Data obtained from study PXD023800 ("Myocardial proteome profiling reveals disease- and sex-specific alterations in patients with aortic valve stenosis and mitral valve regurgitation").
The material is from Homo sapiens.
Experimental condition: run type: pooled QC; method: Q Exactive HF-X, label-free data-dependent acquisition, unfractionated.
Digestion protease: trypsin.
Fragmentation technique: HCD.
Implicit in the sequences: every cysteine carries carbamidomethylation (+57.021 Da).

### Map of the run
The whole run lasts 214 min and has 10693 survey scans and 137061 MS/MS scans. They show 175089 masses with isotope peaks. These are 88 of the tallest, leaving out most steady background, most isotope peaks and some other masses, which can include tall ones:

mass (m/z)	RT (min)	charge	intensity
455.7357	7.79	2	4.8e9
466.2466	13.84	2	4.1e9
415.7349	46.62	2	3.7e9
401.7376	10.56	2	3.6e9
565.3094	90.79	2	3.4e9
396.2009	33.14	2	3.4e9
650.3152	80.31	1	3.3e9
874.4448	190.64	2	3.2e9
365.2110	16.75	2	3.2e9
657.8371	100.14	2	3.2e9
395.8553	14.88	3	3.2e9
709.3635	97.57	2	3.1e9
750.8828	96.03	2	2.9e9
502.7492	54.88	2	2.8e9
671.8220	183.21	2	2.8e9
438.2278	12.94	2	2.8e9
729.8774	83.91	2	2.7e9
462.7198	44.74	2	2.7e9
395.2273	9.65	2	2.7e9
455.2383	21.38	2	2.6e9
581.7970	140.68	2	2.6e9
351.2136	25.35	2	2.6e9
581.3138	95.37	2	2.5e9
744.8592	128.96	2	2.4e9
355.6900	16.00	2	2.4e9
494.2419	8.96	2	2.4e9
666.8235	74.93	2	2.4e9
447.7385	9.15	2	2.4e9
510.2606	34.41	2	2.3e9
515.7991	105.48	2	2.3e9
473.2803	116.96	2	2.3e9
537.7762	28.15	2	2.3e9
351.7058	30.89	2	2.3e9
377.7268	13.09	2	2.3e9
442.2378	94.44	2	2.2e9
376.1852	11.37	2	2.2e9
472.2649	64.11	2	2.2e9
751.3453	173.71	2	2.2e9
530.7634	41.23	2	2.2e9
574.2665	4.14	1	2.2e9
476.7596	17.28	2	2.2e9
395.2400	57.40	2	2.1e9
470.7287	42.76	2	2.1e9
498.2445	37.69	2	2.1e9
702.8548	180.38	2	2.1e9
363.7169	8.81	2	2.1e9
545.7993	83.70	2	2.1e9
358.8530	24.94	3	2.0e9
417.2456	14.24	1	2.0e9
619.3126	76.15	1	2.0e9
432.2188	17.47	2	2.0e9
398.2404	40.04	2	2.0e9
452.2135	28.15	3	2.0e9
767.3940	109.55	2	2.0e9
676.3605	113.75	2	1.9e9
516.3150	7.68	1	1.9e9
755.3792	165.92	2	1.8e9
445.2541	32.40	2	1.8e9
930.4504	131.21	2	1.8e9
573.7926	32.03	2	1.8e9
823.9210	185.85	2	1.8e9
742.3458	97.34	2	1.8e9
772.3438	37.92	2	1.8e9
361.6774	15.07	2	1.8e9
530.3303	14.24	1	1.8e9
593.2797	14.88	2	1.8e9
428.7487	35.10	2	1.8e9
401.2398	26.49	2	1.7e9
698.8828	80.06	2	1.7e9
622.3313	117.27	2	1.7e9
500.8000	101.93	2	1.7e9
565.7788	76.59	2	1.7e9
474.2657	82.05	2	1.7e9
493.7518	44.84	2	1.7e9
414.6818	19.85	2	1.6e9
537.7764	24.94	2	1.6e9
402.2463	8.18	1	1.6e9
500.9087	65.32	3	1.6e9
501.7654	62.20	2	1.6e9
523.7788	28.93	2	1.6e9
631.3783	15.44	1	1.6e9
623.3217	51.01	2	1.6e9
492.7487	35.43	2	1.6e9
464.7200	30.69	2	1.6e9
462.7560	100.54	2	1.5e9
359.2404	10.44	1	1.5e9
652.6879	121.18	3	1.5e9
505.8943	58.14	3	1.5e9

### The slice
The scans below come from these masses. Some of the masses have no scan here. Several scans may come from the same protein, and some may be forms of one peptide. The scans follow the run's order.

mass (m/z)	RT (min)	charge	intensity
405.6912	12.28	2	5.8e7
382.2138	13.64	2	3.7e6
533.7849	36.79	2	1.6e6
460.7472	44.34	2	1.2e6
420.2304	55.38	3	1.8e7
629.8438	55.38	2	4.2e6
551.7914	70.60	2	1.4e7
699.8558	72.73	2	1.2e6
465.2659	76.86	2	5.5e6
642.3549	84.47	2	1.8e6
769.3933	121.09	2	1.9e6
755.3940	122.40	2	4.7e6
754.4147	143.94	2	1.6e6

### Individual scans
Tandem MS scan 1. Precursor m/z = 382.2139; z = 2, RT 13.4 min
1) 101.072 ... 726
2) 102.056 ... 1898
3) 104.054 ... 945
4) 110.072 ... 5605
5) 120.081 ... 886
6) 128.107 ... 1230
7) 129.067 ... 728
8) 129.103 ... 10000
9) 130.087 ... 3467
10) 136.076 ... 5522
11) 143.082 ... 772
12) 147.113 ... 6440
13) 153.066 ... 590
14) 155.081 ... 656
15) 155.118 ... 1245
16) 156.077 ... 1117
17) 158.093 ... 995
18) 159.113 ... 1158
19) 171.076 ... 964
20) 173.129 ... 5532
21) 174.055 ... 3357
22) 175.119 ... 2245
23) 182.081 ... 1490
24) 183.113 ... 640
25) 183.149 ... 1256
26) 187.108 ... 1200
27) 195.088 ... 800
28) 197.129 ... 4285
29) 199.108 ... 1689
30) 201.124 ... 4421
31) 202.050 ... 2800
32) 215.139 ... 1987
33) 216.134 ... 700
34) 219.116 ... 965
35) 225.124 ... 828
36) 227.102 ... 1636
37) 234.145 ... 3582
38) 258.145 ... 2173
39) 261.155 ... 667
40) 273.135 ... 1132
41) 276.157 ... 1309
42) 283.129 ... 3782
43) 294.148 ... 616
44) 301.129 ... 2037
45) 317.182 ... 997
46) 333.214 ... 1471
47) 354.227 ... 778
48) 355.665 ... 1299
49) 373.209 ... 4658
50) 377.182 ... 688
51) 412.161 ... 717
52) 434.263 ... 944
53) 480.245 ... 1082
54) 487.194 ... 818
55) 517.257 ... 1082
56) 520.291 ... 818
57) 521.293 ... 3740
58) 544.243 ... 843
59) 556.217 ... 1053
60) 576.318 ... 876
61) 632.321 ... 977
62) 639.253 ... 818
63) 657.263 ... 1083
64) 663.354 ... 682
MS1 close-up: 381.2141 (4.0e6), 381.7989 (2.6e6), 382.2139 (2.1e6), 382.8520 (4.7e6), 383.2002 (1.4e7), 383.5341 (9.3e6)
First choice: ELSTVSK
Posterior probability: 0.90
Peak annotations: y1 147.113 | y2 234.145 | y3 333.214 | y4 434.263 | y5 521.293 | y1-H2O 129.103 | y1-NH3 130.087 | y2-H2O 216.134 | b2-H2O 225.124 | a1 102.056 | a2 215.139 | prec-H2O 2+ 373.209

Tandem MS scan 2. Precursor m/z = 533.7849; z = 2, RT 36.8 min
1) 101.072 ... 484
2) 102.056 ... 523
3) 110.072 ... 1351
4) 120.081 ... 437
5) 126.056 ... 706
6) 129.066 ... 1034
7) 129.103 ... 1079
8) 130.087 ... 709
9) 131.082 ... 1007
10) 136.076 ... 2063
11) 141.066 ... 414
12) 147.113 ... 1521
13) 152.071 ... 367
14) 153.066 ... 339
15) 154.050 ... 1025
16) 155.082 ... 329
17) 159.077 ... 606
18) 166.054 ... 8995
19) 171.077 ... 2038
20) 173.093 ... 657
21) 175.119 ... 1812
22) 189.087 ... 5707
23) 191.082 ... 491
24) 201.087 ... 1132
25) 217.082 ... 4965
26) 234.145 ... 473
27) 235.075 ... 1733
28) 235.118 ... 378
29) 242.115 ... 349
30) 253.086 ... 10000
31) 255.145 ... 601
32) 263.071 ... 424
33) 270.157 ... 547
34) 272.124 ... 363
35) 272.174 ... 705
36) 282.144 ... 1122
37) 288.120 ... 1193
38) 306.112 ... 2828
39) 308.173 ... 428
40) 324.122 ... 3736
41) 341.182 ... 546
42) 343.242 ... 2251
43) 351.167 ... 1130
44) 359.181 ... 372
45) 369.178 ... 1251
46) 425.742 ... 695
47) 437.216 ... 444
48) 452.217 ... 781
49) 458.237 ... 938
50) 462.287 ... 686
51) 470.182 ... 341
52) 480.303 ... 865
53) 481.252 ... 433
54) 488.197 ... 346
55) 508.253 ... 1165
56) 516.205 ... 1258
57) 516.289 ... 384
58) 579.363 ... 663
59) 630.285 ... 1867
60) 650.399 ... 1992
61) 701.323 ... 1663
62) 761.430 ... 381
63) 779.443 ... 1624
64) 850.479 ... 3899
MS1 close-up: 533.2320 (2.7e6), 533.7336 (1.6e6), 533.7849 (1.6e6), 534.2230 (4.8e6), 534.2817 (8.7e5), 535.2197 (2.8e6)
First choice: SEAEAVHPVK
Posterior probability: 0.90
Peak annotations: y1 147.113 | y5 579.363 | y6 650.399 | y7 779.443 | y8 850.479 | y8 2+ 425.742 | b2 217.082 | b3 288.120 | b5 488.197 | y1-H2O 129.103 | y1-NH3 130.087 | y4-H2O 462.287 | y7-H2O 761.430 | a2 189.087 | internal AEA 272.124 | internal AVH 308.173 | internal EAVH 437.216 | Imm-E 102.056 | Imm-H 110.072

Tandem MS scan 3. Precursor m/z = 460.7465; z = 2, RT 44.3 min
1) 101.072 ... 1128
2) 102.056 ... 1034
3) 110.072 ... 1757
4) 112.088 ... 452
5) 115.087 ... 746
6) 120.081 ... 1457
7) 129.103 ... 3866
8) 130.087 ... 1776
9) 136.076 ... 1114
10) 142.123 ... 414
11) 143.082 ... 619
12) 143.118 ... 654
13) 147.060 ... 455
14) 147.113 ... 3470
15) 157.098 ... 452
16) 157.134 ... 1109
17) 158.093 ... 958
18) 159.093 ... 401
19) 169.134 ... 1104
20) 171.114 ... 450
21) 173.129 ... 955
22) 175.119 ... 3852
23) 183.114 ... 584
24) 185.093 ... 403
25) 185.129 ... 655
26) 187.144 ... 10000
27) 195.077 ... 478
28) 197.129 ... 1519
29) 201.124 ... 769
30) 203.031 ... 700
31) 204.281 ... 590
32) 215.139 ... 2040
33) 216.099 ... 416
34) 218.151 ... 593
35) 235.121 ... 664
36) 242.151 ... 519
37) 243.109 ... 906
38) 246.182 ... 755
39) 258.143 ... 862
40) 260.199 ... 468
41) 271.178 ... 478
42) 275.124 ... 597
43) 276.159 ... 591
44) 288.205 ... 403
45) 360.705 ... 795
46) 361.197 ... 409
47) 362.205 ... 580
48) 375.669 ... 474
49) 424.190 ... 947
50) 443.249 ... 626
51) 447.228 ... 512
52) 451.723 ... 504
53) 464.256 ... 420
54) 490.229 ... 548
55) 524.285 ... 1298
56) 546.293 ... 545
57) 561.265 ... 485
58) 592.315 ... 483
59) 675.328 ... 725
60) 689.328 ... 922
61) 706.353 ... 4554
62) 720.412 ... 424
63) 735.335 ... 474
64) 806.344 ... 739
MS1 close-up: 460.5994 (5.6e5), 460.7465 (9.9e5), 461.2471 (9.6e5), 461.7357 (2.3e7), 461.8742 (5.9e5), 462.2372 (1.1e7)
First choice: TINQW[Dioxidation]VK
Posterior probability: 0.90
Peak annotations: y1 147.113 | y2 246.182 | y3 464.256 | y4 592.315 | y5 706.353 | b2 215.139 | y1-H2O 129.103 | y1-NH3 130.087 | y3-NH3 447.228 | y5-NH3 689.328 | b2-H2O 197.129 | a2 187.144 | Imm-Q 101.072 | Imm-W 159.093

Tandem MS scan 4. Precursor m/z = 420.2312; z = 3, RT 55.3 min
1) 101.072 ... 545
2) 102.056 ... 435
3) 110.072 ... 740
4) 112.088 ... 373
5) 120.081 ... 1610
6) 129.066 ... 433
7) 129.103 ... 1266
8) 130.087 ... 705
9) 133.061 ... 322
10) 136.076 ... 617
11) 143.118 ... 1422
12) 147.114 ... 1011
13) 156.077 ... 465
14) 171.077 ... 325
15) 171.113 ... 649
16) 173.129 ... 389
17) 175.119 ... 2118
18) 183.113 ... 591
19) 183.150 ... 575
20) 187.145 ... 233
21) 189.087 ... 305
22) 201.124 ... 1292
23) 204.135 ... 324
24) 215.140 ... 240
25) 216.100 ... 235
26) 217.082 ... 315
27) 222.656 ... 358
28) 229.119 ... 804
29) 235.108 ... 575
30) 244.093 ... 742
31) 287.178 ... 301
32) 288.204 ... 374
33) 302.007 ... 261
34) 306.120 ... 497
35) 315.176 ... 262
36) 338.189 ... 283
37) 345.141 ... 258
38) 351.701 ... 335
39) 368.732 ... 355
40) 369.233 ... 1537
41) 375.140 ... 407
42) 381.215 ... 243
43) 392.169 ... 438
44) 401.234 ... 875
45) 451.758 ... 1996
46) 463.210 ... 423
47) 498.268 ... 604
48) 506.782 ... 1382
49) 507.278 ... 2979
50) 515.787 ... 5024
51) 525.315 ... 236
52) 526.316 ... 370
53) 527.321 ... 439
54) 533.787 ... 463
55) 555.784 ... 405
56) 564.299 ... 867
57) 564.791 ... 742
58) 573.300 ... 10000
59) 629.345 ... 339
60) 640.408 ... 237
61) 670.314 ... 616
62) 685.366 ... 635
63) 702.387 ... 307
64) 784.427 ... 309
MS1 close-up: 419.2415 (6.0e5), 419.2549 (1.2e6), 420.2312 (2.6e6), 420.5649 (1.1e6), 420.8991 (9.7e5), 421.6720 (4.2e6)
First choice: IDQTVEELRR
Posterior probability: 0.99
Peak annotations: y1 175.119 | y3 2+ 222.656 | y4 2+ 287.178 | y5 702.387 | y5 2+ 351.701 | y6 2+ 401.234 | y7 2+ 451.758 | y8 2+ 515.787 | y9 2+ 573.300 | b2 229.119 | y5-NH3 685.366 | y6-NH3 784.427 | y8-H2O 2+ 506.782 | y8-NH3 2+ 507.278 | y9-H2O 2+ 564.299 | y9-NH3 2+ 564.791 | b9-H2O 2+ 533.787 | a2 201.124 | internal DQ-CO 216.100 | internal DQ 244.093 | internal DQT 345.141 | Imm-Q 101.072 | Imm-E 102.056 | Imm-R-NH3 112.088

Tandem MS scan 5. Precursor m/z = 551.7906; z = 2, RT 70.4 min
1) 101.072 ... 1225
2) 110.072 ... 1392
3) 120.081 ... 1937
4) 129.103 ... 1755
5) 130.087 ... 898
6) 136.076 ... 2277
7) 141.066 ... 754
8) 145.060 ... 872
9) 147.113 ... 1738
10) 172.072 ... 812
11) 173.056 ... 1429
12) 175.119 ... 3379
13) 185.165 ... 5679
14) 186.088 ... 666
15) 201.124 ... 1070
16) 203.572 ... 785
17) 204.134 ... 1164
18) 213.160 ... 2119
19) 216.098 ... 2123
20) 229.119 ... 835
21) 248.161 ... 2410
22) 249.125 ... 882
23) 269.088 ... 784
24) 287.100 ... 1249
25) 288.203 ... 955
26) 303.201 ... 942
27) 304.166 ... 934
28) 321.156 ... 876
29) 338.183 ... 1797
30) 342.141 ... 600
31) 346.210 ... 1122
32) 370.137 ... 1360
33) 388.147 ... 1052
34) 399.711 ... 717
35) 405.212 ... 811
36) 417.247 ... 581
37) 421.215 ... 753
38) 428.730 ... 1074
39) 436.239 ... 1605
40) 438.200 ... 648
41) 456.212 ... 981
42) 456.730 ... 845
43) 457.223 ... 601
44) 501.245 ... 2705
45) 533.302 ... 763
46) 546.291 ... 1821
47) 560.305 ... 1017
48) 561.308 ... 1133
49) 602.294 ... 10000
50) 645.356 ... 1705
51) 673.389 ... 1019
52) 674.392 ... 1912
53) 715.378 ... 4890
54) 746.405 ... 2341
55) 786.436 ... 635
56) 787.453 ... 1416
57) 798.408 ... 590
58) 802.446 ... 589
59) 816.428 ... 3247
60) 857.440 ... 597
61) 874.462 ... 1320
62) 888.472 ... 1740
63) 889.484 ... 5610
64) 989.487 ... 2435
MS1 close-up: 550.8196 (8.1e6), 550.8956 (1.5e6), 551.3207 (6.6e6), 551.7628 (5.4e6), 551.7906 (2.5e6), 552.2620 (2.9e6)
Against scan 4, this peptide measures about 156.11 Da lighter. Shared peaks include that scan's b2 and y1. Shifted by that mass: scan 4's y5 to 546.291 (y4 here).
First choice: IDQTVEELR
Posterior probability: 0.99
Peak annotations: y1 175.119 | y2 288.203 | y3 417.247 | y4 546.291 | y5 645.356 | y6 746.405 | y7 874.462 | y8 989.487 | b2 229.119 | y7-NH3 857.440 | y7-H2O 2+ 428.730 | a2 201.124 | Imm-Q 101.072

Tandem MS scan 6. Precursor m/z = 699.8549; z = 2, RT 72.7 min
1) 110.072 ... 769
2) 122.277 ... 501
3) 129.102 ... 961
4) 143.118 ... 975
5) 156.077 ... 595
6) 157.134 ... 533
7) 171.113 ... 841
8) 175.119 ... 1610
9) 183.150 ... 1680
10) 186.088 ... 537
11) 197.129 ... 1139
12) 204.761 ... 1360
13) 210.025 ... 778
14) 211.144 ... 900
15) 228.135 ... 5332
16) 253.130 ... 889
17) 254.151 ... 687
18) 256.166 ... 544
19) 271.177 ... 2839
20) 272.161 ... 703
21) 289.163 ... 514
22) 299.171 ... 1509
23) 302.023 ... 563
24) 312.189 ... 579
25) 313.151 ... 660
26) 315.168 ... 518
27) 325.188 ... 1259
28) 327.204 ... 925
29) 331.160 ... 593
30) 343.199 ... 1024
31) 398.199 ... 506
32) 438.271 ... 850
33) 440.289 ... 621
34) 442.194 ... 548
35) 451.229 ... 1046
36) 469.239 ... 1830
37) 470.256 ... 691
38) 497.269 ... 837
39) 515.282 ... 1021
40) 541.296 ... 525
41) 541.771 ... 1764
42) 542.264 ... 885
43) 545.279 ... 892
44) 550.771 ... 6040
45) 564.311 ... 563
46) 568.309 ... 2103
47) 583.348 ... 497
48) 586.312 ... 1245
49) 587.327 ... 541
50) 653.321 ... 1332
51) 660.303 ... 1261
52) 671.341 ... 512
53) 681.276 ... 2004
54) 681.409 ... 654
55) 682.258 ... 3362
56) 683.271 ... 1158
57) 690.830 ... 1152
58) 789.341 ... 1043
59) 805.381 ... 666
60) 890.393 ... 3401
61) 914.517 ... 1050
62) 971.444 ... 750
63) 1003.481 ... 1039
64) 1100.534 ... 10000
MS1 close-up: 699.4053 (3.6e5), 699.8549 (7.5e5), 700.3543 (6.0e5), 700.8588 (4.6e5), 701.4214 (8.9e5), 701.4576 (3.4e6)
First choice: GLGAPLTEDQQNR
Posterior probability: 0.99
Peak annotations: y1 175.119 | y2 289.163 | y4 545.279 | y5 660.303 | y7 890.393 | y8 1003.481 | y9 1100.534 | y9 2+ 550.771 | y12 2+ 671.341 | b2 171.113 | b3 228.135 | b4 299.171 | y9-H2O 2+ 541.771 | a2 143.118 | a4 271.177 | internal PL-CO 183.150 | internal PL 211.144

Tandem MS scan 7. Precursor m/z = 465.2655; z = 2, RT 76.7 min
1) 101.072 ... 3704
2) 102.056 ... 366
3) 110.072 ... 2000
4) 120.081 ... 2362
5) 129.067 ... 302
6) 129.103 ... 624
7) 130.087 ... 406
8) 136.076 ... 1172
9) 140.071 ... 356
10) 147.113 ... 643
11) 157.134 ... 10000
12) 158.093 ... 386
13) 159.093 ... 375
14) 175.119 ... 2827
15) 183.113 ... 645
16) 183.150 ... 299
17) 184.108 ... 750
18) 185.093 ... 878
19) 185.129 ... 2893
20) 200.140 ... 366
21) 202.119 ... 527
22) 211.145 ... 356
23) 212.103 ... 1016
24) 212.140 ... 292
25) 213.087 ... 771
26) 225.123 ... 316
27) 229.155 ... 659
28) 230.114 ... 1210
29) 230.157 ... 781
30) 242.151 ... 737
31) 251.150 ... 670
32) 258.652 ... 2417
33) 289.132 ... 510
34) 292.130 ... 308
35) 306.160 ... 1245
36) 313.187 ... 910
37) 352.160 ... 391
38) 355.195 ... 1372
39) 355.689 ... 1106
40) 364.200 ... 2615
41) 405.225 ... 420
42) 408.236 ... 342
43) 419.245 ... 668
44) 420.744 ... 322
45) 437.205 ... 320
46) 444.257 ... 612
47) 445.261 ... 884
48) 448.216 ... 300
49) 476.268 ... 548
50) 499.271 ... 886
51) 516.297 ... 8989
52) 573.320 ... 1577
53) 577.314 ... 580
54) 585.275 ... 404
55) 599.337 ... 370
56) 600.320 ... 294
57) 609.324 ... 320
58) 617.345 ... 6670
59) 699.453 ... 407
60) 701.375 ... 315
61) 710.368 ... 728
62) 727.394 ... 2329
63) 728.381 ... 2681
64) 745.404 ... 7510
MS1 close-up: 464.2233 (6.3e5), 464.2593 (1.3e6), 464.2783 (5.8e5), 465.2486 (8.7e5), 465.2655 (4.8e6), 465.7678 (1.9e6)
First choice: ALQTPLMR
Posterior probability: 0.99
Peak annotations: y1 175.119 | y2 306.160 | y3 419.245 | y4 516.297 | y4 2+ 258.652 | y5 617.345 | y6 745.404 | b2 185.129 | b3 313.187 | y1-NH3 158.093 | y2-NH3 289.132 | y4-NH3 499.271 | y5-H2O 599.337 | y5-NH3 600.320 | y6-H2O 727.394 | y6-NH3 728.381 | y6-H2O 2+ 364.200 | y7-H2O 2+ 420.744 | a2 157.134 | internal PL-CO 183.150 | internal QT-CO 202.119 | internal PL 211.145 | internal QT-H2O 212.103 | internal QT 230.114 | internal LQ 242.151 | Imm-Q 101.072

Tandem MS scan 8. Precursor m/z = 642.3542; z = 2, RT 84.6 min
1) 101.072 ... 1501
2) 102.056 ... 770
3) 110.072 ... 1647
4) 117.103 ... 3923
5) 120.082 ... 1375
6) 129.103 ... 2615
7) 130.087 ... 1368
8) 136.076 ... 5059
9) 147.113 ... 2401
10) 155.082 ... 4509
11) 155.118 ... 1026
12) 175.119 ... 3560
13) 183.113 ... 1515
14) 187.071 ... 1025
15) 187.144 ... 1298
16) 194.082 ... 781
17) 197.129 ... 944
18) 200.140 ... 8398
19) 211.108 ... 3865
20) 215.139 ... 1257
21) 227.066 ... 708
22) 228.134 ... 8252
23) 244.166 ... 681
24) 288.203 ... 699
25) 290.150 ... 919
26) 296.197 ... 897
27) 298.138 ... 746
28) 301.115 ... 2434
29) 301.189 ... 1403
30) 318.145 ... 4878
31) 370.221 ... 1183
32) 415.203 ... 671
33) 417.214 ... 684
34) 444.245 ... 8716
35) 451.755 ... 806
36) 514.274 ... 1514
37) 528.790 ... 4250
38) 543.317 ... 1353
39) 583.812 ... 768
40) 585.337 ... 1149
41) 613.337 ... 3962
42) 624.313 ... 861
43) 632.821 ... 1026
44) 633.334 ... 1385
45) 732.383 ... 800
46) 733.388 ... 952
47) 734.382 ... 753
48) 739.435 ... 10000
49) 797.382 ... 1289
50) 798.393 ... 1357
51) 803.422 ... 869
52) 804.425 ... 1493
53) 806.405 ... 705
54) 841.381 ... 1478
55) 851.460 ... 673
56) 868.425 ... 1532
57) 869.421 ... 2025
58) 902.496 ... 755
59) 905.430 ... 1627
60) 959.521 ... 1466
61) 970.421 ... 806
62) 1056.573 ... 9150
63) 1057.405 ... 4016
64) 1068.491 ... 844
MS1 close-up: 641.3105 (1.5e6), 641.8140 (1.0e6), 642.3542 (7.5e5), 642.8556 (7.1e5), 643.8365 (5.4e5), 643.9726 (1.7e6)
First choice: VQPGYPVVPAEK
Posterior probability: 0.99
Peak annotations: y1 147.113 | y4 444.245 | y5 543.317 | y7 739.435 | y7 2+ 370.221 | y8 902.496 | y8 2+ 451.755 | y9 959.521 | y10 1056.573 | y10 2+ 528.790 | b2 228.134 | y1-H2O 129.103 | y1-NH3 130.087 | y11-H2O 2+ 583.812 | b2-NH3 211.108 | b6-H2O 624.313 | a2 200.140 | internal PG 155.082 | internal PV 197.129 | internal PVV 296.197 | internal PAE 298.138 | internal PGY 318.145 | internal GYPV 417.214 | internal PGYPVV 613.337 | Imm-Q 101.072 | Imm-E 102.056 | Imm-Y 136.076

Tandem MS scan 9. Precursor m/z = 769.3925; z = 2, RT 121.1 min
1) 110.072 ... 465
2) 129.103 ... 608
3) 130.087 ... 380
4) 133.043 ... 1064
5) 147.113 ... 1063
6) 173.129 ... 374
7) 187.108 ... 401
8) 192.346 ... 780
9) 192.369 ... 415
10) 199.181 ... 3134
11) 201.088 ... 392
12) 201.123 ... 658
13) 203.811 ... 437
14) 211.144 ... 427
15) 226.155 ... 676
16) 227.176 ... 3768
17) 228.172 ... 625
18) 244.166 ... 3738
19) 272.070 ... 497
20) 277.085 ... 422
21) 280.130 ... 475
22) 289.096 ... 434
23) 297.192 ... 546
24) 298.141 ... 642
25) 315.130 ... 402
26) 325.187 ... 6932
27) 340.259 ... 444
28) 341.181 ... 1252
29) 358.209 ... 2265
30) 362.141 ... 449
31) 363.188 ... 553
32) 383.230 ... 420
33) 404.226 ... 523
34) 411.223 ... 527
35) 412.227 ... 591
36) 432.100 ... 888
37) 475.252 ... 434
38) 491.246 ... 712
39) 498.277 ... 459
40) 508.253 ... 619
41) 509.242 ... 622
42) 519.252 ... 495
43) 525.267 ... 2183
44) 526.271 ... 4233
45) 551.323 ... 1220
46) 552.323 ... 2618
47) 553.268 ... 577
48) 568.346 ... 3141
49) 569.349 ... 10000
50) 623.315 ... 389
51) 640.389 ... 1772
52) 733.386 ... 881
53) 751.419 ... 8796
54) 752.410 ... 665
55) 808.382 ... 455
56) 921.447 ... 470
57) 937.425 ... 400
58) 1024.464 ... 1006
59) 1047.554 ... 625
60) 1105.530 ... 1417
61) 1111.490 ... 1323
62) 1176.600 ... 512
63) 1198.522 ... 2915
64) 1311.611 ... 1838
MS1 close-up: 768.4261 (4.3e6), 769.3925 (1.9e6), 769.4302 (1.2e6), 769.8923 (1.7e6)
First choice: LLLSSSEW[Dioxidation]VQSEK
Posterior probability: 0.90
Peak annotations: y1 147.113 | y3 363.188 | y4 491.246 | y6 808.382 | y7 937.425 | y8 1024.464 | y9 1111.490 | y10 1198.522 | y11 1311.611 | b2 227.176 | b3 340.259 | y1-H2O 129.103 | y1-NH3 130.087 | a2 199.181

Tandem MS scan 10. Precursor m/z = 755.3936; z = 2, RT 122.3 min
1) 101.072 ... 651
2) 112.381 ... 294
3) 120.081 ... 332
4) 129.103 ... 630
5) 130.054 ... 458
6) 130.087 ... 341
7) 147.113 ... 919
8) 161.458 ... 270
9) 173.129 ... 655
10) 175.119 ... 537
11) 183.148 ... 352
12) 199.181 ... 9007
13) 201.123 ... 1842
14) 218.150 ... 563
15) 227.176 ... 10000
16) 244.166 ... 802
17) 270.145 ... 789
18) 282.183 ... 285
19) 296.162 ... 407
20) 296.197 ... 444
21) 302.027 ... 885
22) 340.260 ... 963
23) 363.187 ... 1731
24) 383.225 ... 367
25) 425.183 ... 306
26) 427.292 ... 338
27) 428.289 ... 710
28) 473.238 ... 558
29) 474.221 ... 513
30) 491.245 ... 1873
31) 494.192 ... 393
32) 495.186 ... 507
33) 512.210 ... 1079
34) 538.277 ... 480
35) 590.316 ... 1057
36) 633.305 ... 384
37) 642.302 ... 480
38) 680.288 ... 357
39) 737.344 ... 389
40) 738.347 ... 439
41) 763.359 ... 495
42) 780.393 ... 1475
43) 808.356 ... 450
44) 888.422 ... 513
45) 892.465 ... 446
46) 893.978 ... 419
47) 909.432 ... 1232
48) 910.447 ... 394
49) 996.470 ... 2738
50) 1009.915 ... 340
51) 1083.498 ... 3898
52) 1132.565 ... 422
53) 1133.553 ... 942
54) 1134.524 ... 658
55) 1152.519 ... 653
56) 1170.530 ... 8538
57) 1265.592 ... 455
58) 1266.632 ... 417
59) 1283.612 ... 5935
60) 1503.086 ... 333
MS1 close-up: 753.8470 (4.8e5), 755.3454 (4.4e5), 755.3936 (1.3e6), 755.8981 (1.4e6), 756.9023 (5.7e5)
Compared with scan 9, this peptide measures about 28.00 Da lighter. Shared peaks include that scan's b2, b3, y1, y3 and y4. Shifted by that mass: that scan's y6 to 780.393, y7 to 909.432, y8 to 996.470, y9 to 1083.498, y10 to 1170.530.
First choice: LLLSSSEW[Trp->Kynurenin]VQSEK
Posterior probability: 0.90
Peak annotations: y1 147.113 | y3 363.187 | y4 491.245 | y5 590.316 | y6 780.393 | y7 909.432 | y8 996.470 | y9 1083.498 | y10 1170.530 | y11 1283.612 | b2 227.176 | b3 340.260 | b4 427.292 | y1-H2O 129.103 | y1-NH3 130.087 | y4-H2O 473.238 | y4-NH3 474.221 | y6-NH3 763.359 | y10-H2O 1152.519 | y11-H2O 1265.592 | y11-H2O 2+ 633.305 | a2 199.181 | internal LS-CO 173.129 | internal LS 201.123 | internal SSEW[Trp->Kynurenin] 494.192 | Imm-Q 101.072

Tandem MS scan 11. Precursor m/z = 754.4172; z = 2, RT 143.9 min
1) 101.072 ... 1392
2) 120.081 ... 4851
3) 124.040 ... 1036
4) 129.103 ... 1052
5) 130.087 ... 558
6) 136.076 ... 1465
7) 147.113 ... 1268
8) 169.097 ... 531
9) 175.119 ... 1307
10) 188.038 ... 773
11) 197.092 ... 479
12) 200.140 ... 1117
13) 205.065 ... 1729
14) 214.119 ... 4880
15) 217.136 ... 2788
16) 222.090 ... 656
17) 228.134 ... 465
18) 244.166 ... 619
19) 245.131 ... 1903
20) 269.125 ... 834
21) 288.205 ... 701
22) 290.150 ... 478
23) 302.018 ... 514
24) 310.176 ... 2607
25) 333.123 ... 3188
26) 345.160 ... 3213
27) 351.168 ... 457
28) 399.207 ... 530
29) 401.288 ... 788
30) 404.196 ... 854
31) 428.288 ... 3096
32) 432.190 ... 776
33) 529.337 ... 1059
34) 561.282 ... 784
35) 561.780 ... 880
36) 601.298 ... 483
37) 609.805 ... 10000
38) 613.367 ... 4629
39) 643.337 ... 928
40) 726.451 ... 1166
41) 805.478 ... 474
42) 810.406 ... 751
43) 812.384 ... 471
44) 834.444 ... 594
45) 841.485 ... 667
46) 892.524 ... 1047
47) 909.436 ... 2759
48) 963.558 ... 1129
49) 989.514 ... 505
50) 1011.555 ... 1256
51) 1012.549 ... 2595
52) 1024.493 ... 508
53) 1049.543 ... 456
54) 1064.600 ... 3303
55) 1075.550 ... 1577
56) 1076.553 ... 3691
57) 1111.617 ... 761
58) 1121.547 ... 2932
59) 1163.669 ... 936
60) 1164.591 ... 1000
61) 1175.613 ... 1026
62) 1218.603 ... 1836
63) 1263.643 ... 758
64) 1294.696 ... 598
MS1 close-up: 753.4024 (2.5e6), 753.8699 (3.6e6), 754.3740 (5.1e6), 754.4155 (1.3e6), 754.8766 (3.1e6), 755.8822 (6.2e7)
First choice: VNMVTASYITPALK
Posterior probability: 0.99
Peak annotations: y1 147.113 | y4 428.288 | y5 529.337 | y7 805.478 | y8 892.524 | y9 963.558 | y10 1064.600 | y11 1163.669 | b2 214.119 | b3 345.160 | y1-H2O 129.103 | y1-NH3 130.087 | b2-NH3 197.092 | Imm-Y 136.076
Apparently also in the isolation window: GM[Oxidation]QVSM[Oxidation]DIPDILR, 2+, precursor 753.87. Ions: y1 175.119 | b2 205.065 | y2 288.205 | b3 333.123 | y3 401.288 | b4 432.190 | y5 613.367 | y6 726.451 | y7 841.485 | y9 1075.550

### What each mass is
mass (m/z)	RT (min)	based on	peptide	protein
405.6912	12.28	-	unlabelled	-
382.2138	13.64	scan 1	ELSTVSK	AKAP1
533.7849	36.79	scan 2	SEAEAVHPVK	MLYCD
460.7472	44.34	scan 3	TINQW[Dioxidation]VK	SERPINB1
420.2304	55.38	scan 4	IDQTVEELRR	APOA4
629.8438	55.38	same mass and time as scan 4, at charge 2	IDQTVEELRR	APOA4
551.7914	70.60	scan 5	IDQTVEELR	APOA4
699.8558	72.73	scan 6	GLGAPLTEDQQNR	TRIOBP
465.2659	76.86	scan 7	ALQTPLMR	MLYCD
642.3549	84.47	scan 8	VQPGYPVVPAEK	AKAP1
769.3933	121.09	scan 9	LLLSSSEW[Dioxidation]VQSEK	MLYCD
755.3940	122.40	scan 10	LLLSSSEW[Trp->Kynurenin]VQSEK	MLYCD
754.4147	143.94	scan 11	VNMVTASYITPALK	AASS

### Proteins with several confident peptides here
- Scans 1 and 8: 2 peptides of A-kinase anchor protein 1, mitochondrial (AKAP1, Q92667). These scans cover residues 81-87 and 178-189 of its 903 residues.
- Scans 2, 7, 9 and 10: 3 peptides of Malonyl-CoA decarboxylase, mitochondrial (MLYCD, O95822). These scans cover residues 213-222, 377-389 and 393-400 of its 493 residues.
- Scans 4 and 5: 2 peptides of Apolipoprotein A-IV (APOA4, P06727). These scans cover residues 212-221 of its 396 residues.